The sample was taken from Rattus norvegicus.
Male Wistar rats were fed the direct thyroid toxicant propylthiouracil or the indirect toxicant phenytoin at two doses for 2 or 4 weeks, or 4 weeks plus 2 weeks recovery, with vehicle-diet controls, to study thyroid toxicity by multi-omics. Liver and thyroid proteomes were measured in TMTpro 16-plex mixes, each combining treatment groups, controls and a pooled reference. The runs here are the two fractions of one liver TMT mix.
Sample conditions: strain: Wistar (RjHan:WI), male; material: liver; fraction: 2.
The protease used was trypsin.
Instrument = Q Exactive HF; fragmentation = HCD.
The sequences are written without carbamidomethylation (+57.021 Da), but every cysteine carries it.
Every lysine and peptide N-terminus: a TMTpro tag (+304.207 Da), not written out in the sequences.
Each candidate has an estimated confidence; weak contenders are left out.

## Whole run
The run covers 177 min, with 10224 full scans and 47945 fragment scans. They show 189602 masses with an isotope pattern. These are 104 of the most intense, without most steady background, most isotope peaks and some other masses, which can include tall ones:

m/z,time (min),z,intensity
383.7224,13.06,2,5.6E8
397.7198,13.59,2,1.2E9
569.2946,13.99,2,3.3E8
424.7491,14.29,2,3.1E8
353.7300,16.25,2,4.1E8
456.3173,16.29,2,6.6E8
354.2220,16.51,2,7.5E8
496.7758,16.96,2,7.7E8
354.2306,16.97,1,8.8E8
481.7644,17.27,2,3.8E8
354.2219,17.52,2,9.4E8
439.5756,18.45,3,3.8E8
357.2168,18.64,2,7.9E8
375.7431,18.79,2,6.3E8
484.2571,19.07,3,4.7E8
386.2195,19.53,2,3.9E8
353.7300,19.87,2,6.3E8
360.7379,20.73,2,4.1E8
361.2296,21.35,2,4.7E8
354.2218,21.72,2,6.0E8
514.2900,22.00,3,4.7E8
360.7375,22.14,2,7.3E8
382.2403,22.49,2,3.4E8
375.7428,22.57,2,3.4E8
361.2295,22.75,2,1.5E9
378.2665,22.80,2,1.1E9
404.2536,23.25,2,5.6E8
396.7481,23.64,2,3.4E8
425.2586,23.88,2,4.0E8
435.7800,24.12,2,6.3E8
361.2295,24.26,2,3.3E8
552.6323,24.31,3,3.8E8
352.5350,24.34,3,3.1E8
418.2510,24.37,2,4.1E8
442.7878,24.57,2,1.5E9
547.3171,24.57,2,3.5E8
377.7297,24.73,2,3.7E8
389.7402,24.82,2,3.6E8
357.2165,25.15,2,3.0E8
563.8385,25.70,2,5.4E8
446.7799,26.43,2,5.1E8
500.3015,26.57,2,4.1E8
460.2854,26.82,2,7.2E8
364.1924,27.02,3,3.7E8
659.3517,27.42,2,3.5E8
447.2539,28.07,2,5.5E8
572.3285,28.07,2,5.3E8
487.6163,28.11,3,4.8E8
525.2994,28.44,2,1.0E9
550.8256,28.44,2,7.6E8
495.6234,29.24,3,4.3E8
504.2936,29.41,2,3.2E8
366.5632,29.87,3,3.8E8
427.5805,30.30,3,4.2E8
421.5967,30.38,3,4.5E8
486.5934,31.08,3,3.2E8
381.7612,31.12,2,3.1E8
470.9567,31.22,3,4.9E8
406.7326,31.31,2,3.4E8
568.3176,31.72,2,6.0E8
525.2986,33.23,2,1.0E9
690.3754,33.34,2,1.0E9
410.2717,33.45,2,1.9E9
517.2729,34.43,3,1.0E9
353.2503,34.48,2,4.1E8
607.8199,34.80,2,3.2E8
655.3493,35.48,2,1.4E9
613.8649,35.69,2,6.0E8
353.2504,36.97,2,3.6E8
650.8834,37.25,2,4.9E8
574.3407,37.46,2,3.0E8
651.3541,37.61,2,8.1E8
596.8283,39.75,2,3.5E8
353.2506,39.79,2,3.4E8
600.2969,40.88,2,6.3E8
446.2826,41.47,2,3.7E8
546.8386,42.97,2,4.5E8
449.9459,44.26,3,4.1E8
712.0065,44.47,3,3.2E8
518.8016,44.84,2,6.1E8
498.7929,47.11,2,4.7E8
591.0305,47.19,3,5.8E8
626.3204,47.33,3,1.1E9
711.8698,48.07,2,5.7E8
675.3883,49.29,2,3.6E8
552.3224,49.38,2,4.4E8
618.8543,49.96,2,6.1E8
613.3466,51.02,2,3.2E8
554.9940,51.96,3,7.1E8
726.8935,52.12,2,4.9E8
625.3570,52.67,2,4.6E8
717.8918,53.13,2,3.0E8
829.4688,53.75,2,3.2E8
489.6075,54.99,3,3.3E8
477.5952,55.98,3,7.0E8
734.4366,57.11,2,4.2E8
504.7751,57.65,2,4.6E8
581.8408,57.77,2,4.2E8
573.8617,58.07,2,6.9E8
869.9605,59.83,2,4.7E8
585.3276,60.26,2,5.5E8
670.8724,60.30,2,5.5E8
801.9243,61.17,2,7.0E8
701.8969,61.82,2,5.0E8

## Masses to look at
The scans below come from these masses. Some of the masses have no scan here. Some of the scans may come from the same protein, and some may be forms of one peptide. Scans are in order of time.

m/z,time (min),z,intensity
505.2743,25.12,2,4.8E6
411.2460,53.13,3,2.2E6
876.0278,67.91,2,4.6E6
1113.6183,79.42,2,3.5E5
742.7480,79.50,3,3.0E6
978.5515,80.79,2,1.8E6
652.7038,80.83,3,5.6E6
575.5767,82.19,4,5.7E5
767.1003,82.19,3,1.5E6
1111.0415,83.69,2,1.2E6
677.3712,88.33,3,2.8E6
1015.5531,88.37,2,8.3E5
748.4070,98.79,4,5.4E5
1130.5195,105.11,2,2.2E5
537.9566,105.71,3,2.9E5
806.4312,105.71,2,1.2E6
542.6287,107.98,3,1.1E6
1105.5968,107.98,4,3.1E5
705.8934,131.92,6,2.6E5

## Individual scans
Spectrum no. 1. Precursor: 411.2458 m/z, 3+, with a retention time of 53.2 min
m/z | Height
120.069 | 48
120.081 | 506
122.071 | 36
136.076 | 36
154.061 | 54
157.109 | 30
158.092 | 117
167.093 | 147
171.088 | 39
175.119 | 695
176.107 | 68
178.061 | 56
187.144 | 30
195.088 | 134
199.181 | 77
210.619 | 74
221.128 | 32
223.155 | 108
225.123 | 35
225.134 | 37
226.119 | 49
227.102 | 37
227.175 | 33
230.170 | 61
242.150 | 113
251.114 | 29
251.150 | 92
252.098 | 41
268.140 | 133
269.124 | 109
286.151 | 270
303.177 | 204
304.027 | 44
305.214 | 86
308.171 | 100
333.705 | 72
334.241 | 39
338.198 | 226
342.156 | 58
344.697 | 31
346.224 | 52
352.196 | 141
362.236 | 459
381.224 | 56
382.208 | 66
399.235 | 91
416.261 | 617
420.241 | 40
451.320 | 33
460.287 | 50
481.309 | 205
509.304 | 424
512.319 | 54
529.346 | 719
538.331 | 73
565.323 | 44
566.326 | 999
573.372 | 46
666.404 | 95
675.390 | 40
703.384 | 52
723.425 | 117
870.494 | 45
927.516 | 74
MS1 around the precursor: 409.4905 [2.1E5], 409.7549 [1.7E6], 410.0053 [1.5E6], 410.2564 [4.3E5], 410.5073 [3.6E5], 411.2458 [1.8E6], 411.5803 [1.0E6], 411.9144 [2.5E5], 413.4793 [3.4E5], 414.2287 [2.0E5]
Likeliest peptide: GFGHLLQR (prob. 0.99)
What each peak is:
m/z 175.119: y1
m/z 303.177: y2
m/z 416.261: y3
m/z 529.346: y4
m/z 666.404: y5
m/z 333.705: y5²⁺
m/z 723.425: y6
m/z 870.494: y7
m/z 362.236: b1
m/z 509.304: b2
m/z 566.326: b3
m/z 703.384: b4
m/z 352.196: b4²⁺
m/z 157.109: y1-H2O
m/z 158.092: y1-NH3
m/z 286.151: y2-NH3
m/z 399.235: y3-NH3
m/z 512.319: y4-NH3
m/z 334.241: a1
m/z 481.309: a2
m/z 538.331: a3
m/z 675.390: a4
m/z 167.093: int GH-CO
m/z 195.088: int GH
m/z 199.181: int LL-CO
m/z 223.155: int HL-CO
m/z 227.175: int LL
m/z 242.150: int LQ
m/z 251.150: int HL
m/z 308.171: int GHL
m/z 342.156: int FGH
m/z 120.081: Imm-F
m/z 305.214: intact tag

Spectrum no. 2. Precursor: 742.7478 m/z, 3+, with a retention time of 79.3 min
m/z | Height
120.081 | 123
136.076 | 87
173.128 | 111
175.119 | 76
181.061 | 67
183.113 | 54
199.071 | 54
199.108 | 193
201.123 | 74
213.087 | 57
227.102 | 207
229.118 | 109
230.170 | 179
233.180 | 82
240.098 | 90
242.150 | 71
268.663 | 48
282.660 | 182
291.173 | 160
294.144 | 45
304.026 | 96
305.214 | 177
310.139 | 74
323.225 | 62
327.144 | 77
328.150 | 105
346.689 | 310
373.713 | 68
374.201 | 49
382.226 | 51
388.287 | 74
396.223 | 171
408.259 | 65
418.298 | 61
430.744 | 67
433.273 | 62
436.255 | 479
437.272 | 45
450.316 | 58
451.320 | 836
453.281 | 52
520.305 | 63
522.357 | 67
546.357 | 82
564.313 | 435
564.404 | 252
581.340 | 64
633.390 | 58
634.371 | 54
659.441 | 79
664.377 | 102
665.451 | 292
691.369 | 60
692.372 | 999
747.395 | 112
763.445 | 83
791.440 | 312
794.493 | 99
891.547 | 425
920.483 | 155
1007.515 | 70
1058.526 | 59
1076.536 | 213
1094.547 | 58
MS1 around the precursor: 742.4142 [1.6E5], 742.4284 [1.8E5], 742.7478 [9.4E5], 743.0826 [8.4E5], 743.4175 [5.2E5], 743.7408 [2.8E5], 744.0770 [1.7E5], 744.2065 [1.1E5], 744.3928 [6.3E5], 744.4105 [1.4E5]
Likeliest peptide: MQQVESSLQPETLK (prob. 0.99)
What each peak is:
m/z 451.320: y1
m/z 564.404: y2
m/z 665.451: y3
m/z 794.493: y4
m/z 891.547: y5
m/z 436.255: b1
m/z 564.313: b2
m/z 692.372: b3
m/z 791.440: b4
m/z 920.483: b5
m/z 1007.515: b6
m/z 1094.547: b7
m/z 437.272: y5-H2O²⁺
m/z 1076.536: b7-H2O
m/z 408.259: a1
m/z 664.377: a3
m/z 763.445: a4
m/z 173.128: int SL-CO
m/z 183.113: int SL-H2O
m/z 199.108: int PE-CO
m/z 201.123: int SL
m/z 227.102: int PE
m/z 229.118: int VE
m/z 242.150: int LQ
m/z 310.139: int PET-H2O
m/z 328.150: int PET
m/z 305.214: intact tag

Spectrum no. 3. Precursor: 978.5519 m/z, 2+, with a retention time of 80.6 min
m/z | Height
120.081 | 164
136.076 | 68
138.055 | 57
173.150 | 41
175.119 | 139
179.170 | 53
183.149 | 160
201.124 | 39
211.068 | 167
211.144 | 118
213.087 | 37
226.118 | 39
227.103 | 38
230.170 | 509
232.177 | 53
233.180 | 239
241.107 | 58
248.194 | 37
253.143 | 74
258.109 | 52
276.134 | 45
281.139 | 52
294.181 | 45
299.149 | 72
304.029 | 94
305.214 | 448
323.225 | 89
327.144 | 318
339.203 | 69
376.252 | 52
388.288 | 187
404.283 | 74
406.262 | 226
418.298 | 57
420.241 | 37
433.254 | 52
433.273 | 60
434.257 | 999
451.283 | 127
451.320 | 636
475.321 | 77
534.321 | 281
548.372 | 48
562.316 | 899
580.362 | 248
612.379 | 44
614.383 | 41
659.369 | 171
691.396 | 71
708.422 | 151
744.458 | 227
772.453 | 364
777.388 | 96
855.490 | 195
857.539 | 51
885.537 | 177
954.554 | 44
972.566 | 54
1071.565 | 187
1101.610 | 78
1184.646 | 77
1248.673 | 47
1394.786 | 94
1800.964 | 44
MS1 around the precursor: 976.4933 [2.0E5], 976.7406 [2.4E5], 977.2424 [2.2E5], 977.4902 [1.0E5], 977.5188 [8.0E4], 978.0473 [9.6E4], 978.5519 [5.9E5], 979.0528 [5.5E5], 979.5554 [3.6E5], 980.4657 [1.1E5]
Likeliest peptide: EQPILSEFQEK (prob. 0.99)
What each peak is:
m/z 451.320: y1
m/z 580.362: y2
m/z 708.422: y3
m/z 855.490: y4
m/z 1071.565: y6
m/z 1184.646: y7
m/z 1394.786: y9
m/z 434.257: b1
m/z 562.316: b2
m/z 659.369: b3
m/z 772.453: b4
m/z 885.537: b5
m/z 972.566: b6
m/z 1101.610: b7
m/z 1248.673: b8
m/z 691.396: y3-NH3
m/z 954.554: b6-H2O
m/z 406.262: a1
m/z 534.321: a2
m/z 744.458: a4
m/z 857.539: a5
m/z 183.149: int PI-CO
m/z 201.124: int LS
m/z 211.144: int PI
m/z 226.118: int QP
m/z 258.109: int QE
m/z 276.134: int FQ
m/z 339.203: int QPI
m/z 120.081: Imm-F
m/z 305.214: intact tag

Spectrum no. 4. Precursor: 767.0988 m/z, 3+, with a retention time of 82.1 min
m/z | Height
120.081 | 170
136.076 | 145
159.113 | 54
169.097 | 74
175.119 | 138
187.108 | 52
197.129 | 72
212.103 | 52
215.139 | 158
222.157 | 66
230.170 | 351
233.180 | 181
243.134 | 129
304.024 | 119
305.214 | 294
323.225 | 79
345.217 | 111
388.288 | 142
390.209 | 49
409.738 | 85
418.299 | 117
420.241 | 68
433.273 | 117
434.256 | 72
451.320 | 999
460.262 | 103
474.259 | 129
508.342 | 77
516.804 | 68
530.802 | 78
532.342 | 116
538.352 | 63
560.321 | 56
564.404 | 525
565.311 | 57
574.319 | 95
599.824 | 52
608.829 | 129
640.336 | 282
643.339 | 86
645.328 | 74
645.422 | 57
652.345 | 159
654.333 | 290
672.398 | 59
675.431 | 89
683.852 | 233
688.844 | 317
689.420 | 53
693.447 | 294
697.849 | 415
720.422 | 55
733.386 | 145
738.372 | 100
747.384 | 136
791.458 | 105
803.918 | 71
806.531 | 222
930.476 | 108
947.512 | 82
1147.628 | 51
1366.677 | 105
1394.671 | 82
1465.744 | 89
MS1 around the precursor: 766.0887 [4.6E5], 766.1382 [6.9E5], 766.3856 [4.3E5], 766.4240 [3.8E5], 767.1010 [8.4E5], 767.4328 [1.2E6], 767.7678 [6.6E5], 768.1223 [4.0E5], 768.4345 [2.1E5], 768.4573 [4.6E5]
Likeliest peptide: IRDEELSCSVLELK (prob. 0.99)
What each peak is:
m/z 451.320: y1
m/z 564.404: y2
m/z 693.447: y3
m/z 806.531: y4
m/z 418.299: b1
m/z 689.420: b3
m/z 345.217: b3²⁺
m/z 409.738: b4²⁺
m/z 947.512: b5
m/z 474.259: b5²⁺
m/z 530.802: b6²⁺
m/z 1147.628: b7
m/z 574.319: b7²⁺
m/z 654.333: b8²⁺
m/z 697.849: b9²⁺
m/z 747.384: b10²⁺
m/z 803.918: b11²⁺
m/z 675.431: y3-H2O
m/z 672.398: b3-NH3
m/z 565.311: b7-H2O²⁺
m/z 645.328: b8-H2O²⁺
m/z 688.844: b9-H2O²⁺
m/z 738.372: b10-H2O²⁺
m/z 159.113: int SV-CO
m/z 169.097: int SV-H2O
m/z 187.108: int SV
m/z 215.139: int EL-CO
m/z 243.134: int EL
m/z 305.214: intact tag

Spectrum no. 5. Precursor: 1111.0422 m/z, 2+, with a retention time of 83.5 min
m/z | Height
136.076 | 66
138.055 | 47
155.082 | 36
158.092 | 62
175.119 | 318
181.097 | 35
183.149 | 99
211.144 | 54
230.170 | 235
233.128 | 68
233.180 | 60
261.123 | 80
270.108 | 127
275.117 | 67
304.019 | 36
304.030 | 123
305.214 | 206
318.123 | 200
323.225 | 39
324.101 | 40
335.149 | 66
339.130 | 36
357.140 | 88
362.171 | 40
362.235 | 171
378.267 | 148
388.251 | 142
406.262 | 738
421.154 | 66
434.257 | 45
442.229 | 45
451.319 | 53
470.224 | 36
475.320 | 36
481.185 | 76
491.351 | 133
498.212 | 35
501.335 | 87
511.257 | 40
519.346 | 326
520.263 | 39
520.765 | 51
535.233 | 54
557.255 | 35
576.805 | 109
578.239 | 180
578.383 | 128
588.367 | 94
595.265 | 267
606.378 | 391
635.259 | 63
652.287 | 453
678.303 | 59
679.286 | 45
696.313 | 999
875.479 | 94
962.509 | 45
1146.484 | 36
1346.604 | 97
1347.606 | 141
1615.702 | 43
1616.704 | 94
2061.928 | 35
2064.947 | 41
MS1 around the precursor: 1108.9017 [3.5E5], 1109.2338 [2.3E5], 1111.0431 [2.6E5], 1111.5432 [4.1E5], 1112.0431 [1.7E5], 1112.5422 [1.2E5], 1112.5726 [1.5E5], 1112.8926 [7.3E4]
Likeliest peptide: TLSPGDSLSTFDTPYCR (prob. 0.75); anything else (prob. 0.25)
What each peak is:
m/z 175.119: y1
m/z 335.149: y2
m/z 498.212: y3
m/z 595.265: y4
m/z 696.313: y5
m/z 1146.484: y9
m/z 1346.604: y11
m/z 1615.702: y14
m/z 406.262: b1
m/z 519.346: b2
m/z 606.378: b3
m/z 875.479: b6
m/z 962.509: b7
m/z 158.092: y1-NH3
m/z 318.123: y2-NH3
m/z 481.185: y3-NH3
m/z 578.239: y4-NH3
m/z 678.303: y5-H2O
m/z 679.286: y5-NH3
m/z 501.335: b2-H2O
m/z 588.367: b3-H2O
m/z 378.267: a1
m/z 491.351: a2
m/z 578.383: a3
m/z 155.082: int PG
m/z 233.128: int PY-CO
m/z 261.123: int PY
m/z 270.108: int PGD
m/z 324.101: int YC
m/z 357.140: int SPGD
m/z 362.171: int TPY
m/z 421.154: int PYC
m/z 470.224: int PGDSL
m/z 557.255: int PGDSLS
m/z 136.076: Imm-Y
m/z 305.214: intact tag
m/z 1347.606: y11 13C

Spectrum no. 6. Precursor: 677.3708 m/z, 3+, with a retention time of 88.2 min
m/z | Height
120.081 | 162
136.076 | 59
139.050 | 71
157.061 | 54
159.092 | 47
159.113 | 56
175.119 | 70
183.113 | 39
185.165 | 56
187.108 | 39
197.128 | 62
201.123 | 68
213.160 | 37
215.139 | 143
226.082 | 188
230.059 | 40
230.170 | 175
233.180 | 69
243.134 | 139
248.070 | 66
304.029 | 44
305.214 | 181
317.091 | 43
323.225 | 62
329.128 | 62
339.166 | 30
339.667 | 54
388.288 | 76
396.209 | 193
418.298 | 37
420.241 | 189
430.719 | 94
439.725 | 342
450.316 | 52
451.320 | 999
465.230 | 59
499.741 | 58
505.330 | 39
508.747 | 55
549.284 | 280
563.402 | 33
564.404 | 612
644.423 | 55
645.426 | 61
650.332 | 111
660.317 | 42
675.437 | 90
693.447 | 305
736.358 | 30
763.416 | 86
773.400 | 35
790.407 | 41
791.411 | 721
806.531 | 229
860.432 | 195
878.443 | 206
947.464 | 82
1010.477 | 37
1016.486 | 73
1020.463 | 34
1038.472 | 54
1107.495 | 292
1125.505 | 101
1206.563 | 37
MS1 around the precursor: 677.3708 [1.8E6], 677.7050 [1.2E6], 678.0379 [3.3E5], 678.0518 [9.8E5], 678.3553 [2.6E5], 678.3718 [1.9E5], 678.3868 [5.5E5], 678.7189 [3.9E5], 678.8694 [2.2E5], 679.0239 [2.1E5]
Against scan 4, this peptide measures about 269.18 Da lighter. The peaks in common include that scan's y1, y2, y3 and y4. Shifted by that mass: scan 4's b3 to 420.241 (b1 here), b7 to 878.443 (b5 here).
Likeliest peptide: DEELSCSVLELK (prob. 0.99)
What each peak is:
m/z 451.320: y1
m/z 564.404: y2
m/z 693.447: y3
m/z 806.531: y4
m/z 420.241: b1
m/z 549.284: b2
m/z 791.411: b4
m/z 878.443: b5
m/z 1038.472: b6
m/z 1125.505: b7
m/z 675.437: y3-H2O
m/z 660.317: b3-H2O
m/z 773.400: b4-H2O
m/z 860.432: b5-H2O
m/z 1020.463: b6-H2O
m/z 1107.495: b7-H2O
m/z 1206.563: b8-H2O
m/z 650.332: a3
m/z 763.416: a4
m/z 1010.477: a6
m/z 159.113: int SV-CO
m/z 183.113: int LS-H2O
m/z 185.165: int VL-CO
m/z 187.108: int SV
m/z 201.123: int LS
m/z 213.160: int VL
m/z 215.139: int EL-CO
m/z 230.059: int SC-H2O
m/z 243.134: int EL
m/z 248.070: int SC
m/z 305.214: intact tag

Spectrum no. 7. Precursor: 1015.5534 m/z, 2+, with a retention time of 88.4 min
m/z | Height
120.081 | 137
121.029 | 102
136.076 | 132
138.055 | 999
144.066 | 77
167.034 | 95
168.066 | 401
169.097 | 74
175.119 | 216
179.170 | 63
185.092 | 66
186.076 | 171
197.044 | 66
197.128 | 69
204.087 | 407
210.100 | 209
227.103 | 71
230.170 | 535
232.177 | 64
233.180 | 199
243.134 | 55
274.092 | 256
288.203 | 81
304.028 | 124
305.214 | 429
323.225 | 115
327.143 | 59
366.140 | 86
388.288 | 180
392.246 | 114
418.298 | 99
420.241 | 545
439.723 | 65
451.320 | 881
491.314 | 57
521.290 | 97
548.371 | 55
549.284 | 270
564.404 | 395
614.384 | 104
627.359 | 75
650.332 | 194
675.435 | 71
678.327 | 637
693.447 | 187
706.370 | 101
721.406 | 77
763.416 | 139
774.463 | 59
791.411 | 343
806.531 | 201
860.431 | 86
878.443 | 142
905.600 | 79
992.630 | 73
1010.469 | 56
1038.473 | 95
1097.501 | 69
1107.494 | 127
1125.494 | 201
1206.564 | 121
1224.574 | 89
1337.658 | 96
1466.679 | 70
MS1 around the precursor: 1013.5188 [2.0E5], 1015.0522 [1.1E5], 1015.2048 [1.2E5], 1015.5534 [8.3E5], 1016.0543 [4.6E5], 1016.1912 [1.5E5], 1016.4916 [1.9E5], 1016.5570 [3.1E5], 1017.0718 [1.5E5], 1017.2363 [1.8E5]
Same neutral mass as scan 6, at another charge and at about the same time. Recurring here: that scan's b2, b4, b5, b6, y1, y2, y3 and y4.
Likeliest peptide: DEELSCSVLELK (prob. 0.99)
What each peak is:
m/z 451.320: y1
m/z 564.404: y2
m/z 693.447: y3
m/z 806.531: y4
m/z 905.600: y5
m/z 992.630: y6
m/z 420.241: b1
m/z 549.284: b2
m/z 678.327: b3
m/z 791.411: b4
m/z 878.443: b5
m/z 1038.473: b6
m/z 1224.574: b8
m/z 1337.658: b9
m/z 675.435: y3-H2O
m/z 860.431: b5-H2O
m/z 1107.494: b7-H2O
m/z 1206.564: b8-H2O
m/z 392.246: a1
m/z 521.290: a2
m/z 650.332: a3
m/z 763.416: a4
m/z 243.134: int EL
m/z 305.214: intact tag

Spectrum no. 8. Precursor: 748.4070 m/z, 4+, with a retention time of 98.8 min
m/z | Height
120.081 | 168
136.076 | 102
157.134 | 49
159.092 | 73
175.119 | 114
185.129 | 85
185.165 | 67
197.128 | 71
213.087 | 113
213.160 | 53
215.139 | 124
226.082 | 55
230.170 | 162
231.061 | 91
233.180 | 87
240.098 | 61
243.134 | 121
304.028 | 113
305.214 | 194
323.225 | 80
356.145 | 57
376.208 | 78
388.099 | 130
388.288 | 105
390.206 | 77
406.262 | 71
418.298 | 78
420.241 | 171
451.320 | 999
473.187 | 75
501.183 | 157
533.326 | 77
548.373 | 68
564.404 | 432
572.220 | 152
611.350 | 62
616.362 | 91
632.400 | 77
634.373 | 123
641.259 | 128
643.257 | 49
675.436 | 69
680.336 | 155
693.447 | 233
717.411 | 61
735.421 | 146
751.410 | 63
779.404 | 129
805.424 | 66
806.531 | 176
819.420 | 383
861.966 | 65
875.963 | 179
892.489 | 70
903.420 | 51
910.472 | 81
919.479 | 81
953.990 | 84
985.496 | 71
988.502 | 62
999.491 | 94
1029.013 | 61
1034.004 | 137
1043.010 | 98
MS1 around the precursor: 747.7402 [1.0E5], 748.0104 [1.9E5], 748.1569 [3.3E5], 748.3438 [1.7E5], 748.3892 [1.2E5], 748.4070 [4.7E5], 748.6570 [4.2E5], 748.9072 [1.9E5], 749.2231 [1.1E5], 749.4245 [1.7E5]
Likeliest peptide: DLTTPYIRDEELSCSVLELK via the M+1 peak (prob. 0.99)
What each peak is:
m/z 451.320: y1
m/z 564.404: y2
m/z 693.447: y3
m/z 806.531: y4
m/z 420.241: b1
m/z 533.326: b2
m/z 634.373: b3
m/z 735.421: b4
m/z 819.420: b11²⁺
m/z 875.963: b12²⁺
m/z 919.479: b13²⁺
m/z 999.491: b14²⁺
m/z 1043.010: b15²⁺
m/z 675.436: y3-H2O
m/z 611.350: y8-H2O²⁺
m/z 616.362: b3-H2O
m/z 717.411: b4-H2O
m/z 910.472: b13-H2O²⁺
m/z 1034.004: b15-H2O²⁺
m/z 185.165: int VL-CO
m/z 197.128: int LT-H2O
m/z 213.160: int VL
m/z 215.139: int LT
m/z 243.134: int EL
m/z 136.076: Imm-Y
m/z 305.214: intact tag

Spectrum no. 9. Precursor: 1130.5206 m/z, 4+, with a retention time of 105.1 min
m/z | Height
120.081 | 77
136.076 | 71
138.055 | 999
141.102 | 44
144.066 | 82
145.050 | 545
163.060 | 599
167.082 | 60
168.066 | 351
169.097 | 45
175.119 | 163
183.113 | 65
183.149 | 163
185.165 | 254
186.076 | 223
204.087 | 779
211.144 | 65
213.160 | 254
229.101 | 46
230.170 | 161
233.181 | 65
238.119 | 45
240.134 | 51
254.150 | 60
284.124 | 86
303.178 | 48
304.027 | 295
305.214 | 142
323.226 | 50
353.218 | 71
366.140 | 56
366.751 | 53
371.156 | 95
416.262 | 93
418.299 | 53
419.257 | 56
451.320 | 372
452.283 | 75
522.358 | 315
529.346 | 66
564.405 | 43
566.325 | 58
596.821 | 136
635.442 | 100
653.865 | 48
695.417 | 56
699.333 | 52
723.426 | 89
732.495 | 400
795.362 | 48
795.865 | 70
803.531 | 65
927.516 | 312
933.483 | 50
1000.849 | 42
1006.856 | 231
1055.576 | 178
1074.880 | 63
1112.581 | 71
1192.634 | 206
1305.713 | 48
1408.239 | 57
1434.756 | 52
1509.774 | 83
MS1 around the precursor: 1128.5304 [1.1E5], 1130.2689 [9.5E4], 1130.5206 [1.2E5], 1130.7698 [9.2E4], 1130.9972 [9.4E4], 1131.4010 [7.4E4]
Likeliest peptide: FN[Glycan:HexNAc2Hex8]LTEITEEEIHQGFGHLLQR via the M+1 peak (prob. 0.90)
What each peak is:
m/z 175.119: y1
m/z 303.178: y2
m/z 416.262: y3
m/z 529.346: y4
m/z 723.426: y6
m/z 927.516: y8
m/z 1055.576: y9
m/z 1192.634: y10
m/z 596.821: y10²⁺
m/z 1305.713: y11
m/z 1434.756: y12
m/z 452.283: b1
m/z 566.325: b2
m/z 138.055: ox HexNAc fragment
m/z 144.066: ox HexNAc fragment
m/z 168.066: ox HexNAc-2H2O
m/z 186.076: ox HexNAc-H2O
m/z 204.087: ox HexNAc
m/z 366.140: ox HexHexNAc
m/z 1006.856: Y1³⁺
m/z 1408.239: Y0²⁺
m/z 1509.774: Y1²⁺
m/z 120.081: Imm-F
m/z 305.214: intact tag

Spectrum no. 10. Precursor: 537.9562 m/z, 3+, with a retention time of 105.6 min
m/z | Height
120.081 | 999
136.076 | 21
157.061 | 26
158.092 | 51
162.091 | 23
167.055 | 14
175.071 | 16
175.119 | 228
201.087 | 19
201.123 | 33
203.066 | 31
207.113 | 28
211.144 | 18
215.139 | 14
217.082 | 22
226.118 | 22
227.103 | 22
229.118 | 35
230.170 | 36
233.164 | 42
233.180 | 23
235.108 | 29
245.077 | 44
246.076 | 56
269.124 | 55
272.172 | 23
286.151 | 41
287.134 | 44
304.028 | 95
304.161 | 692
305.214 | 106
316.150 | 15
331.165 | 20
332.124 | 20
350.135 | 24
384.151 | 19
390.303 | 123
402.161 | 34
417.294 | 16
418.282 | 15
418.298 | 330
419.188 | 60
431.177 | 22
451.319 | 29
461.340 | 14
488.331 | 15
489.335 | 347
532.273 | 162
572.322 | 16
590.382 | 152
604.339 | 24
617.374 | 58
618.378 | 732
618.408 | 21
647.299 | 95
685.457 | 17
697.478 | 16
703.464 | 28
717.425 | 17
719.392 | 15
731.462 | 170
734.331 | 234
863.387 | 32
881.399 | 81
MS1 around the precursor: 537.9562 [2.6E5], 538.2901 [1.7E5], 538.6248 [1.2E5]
Likeliest peptide: IAELFSDLDER (prob. 0.99)
What each peak is:
m/z 175.119: y1
m/z 304.161: y2
m/z 419.188: y3
m/z 532.273: y4
m/z 647.299: y5
m/z 734.331: y6
m/z 881.399: y7
m/z 418.298: b1
m/z 489.335: b2
m/z 618.378: b3
m/z 731.462: b4
m/z 158.092: y1-NH3
m/z 286.151: y2-H2O
m/z 287.134: y2-NH3
m/z 402.161: y3-NH3
m/z 863.387: y7-H2O
m/z 390.303: a1
m/z 461.340: a2
m/z 590.382: a3
m/z 703.464: a4
m/z 175.071: int SD-CO
m/z 201.087: int AE
m/z 201.123: int DL-CO
m/z 203.066: int SD
m/z 207.113: int FS-CO
m/z 217.082: int DE-CO
m/z 229.118: int DL
m/z 235.108: int FS
m/z 245.077: int DE
m/z 316.150: int SDL
m/z 332.124: int FSD-H2O
m/z 350.135: int FSD
m/z 431.177: int SDLD
m/z 120.081: Imm-F
m/z 305.214: intact tag

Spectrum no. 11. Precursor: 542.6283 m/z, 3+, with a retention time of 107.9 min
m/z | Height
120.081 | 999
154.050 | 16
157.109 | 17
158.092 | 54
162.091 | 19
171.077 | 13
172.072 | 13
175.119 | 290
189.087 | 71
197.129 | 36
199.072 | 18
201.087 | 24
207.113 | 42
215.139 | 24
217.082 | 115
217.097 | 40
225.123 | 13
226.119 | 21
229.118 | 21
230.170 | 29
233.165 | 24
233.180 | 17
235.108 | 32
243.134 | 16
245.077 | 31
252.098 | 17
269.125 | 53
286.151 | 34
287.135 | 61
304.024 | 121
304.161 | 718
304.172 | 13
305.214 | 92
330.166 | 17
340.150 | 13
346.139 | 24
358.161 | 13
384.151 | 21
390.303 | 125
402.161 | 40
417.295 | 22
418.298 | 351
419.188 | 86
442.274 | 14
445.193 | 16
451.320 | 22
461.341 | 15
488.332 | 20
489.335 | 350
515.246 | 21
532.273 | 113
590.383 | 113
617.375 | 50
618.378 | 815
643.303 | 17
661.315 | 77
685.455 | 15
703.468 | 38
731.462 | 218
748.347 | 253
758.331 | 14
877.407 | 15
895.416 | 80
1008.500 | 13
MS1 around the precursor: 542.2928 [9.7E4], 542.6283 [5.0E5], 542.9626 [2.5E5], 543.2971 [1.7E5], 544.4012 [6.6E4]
Likeliest peptide: IAELFSELDER (prob. 0.99)
What each peak is:
m/z 175.119: y1
m/z 304.161: y2
m/z 419.188: y3
m/z 532.273: y4
m/z 661.315: y5
m/z 748.347: y6
m/z 895.416: y7
m/z 1008.500: y8
m/z 418.298: b1
m/z 489.335: b2
m/z 618.378: b3
m/z 731.462: b4
m/z 157.109: y1-H2O
m/z 158.092: y1-NH3
m/z 286.151: y2-H2O
m/z 287.135: y2-NH3
m/z 402.161: y3-NH3
m/z 515.246: y4-NH3
m/z 643.303: y5-H2O
m/z 877.407: y7-H2O
m/z 390.303: a1
m/z 461.341: a2
m/z 590.383: a3
m/z 703.468: a4
m/z 189.087: int SE-CO
m/z 199.072: int SE-H2O
m/z 201.087: int AE
m/z 207.113: int FS-CO
m/z 215.139: int EL-CO
m/z 217.082: int SE
m/z 217.097: int FS-H2O
m/z 225.123: int EL-H2O
m/z 229.118: int LD
m/z 235.108: int FS
m/z 243.134: int EL
m/z 245.077: int DE
m/z 330.166: int SEL
m/z 340.150: int ELD-H2O
m/z 358.161: int ELD
m/z 445.193: int SELD
m/z 120.081: Imm-F
m/z 305.214: intact tag

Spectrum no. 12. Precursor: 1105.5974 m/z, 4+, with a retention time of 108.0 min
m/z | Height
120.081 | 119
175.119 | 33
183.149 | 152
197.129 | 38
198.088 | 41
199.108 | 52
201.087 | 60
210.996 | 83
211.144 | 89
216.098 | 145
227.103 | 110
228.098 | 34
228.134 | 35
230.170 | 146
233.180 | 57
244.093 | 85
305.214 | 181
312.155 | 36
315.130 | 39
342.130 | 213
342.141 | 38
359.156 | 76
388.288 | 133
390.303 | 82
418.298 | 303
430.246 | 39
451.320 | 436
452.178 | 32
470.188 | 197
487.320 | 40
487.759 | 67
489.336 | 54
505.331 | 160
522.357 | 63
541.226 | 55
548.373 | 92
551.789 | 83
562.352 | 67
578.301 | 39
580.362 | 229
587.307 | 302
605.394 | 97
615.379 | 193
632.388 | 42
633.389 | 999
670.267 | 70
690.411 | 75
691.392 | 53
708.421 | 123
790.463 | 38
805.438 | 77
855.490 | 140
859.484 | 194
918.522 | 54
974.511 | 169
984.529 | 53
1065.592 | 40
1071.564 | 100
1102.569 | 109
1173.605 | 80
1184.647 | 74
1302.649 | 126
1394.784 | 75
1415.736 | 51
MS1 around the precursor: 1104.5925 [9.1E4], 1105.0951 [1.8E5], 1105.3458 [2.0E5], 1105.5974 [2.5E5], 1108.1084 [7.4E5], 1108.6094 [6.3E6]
Likeliest peptide: LSQPEDQAEINTGSALFIDKEQPILSEFQEK via the M+2 peak (prob. 0.98)
What each peak is:
m/z 451.320: y1
m/z 580.362: y2
m/z 708.421: y3
m/z 855.490: y4
m/z 984.529: y5
m/z 1071.564: y6
m/z 1184.647: y7
m/z 1394.784: y9
m/z 418.298: b1
m/z 505.331: b2
m/z 633.389: b3
m/z 859.484: b5
m/z 974.511: b6
m/z 1102.569: b7
m/z 1173.605: b8
m/z 1302.649: b9
m/z 1415.736: b10
m/z 562.352: y2-H2O
m/z 690.411: y3-H2O
m/z 691.392: y3-NH3
m/z 487.320: b2-H2O
m/z 615.379: b3-H2O
m/z 390.303: a1
m/z 605.394: a3
m/z 183.149: int PI-CO
m/z 198.088: int SQ-H2O
m/z 199.108: int PE-CO
m/z 201.087: int AE
m/z 211.144: int PI
m/z 216.098: int SQ
m/z 227.103: int PE
m/z 228.134: int IN
m/z 244.093: int DQ
m/z 315.130: int DQA
m/z 342.130: int PED
m/z 470.188: int QPED
m/z 541.226: int PEDQA
m/z 670.267: int PEDQAE
m/z 790.463: int IDKE
m/z 805.438: int DKEQ
m/z 120.081: Imm-F
m/z 305.214: intact tag

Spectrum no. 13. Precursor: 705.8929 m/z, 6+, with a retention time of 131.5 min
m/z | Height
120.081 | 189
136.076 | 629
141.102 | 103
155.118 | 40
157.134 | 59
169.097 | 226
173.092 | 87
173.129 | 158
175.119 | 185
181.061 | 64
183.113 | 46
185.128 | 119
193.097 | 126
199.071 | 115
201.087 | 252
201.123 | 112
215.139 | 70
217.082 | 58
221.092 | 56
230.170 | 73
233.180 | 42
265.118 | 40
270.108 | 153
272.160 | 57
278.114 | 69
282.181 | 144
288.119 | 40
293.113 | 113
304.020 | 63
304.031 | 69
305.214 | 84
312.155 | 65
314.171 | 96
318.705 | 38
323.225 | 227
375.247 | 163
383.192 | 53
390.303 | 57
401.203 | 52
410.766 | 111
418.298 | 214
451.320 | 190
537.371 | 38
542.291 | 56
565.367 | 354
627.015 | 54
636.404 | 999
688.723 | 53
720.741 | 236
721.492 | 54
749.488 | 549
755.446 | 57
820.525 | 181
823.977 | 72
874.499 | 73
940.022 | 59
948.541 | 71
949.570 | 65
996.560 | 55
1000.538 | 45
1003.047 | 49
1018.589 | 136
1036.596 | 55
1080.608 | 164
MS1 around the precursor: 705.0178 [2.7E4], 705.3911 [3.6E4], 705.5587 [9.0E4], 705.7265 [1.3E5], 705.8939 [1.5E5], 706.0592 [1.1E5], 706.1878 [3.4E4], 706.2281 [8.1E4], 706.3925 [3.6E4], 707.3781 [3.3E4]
Likeliest peptide: FKTLGTCGSHICAILVFYIPIAVSSLTHRFGR (prob. 0.30); anything else (prob. 0.70)
What each peak is:
m/z 175.119: y1
m/z 120.081: Imm-F
m/z 136.076: Imm-Y
m/z 305.214: intact tag

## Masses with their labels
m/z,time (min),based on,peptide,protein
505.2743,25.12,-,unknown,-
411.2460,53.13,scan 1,GFGHLLQR,Serpina3k (or a close relative)
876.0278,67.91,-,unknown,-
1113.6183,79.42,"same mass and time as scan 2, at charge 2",MQQVESSLQPETLK,Serpina3k (or a close relative)
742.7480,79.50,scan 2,MQQVESSLQPETLK,Serpina3k (or a close relative)
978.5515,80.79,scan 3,EQPILSEFQEK,Serpina3k (or a close relative)
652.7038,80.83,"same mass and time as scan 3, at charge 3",EQPILSEFQEK,Serpina3k (or a close relative)
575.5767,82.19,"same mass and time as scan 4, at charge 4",IRDEELSCSVLELK,Serpina3k
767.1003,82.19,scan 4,IRDEELSCSVLELK,Serpina3k
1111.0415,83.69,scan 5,TLSPGDSLSTFDTPYCR (uncertain),-
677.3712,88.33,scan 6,DEELSCSVLELK,Serpina3k (or a close relative)
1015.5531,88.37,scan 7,DEELSCSVLELK,Serpina3k (or a close relative)
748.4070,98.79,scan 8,DLTTPYIRDEELSCSVLELK via the M+1 peak,Serpina3k
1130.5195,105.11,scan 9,FN[Glycan:HexNAc2Hex8]LTEITEEEIHQGFGHLLQR via the M+1 peak,Serpina3k (or a close relative)
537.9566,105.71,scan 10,IAELFSDLDER,a variant or close relative of Serpina3k
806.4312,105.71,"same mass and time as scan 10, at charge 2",IAELFSDLDER,a variant or close relative of Serpina3k
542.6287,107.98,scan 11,IAELFSELDER,Serpina3k
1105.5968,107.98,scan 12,LSQPEDQAEINTGSALFIDKEQPILSEFQEK via the M+2 peak,Serpina3k
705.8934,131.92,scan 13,FKTLGTCGSHICAILVFYIPIAVSSLTHRFGR (only a guess),-

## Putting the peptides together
- Scans 1, 2, 3, 4, 6, 7, 8, 9, 10, 11 and 12: 10 peptides of Serine protease inhibitor A3K (Serpina3k, P05545) or of its close relatives.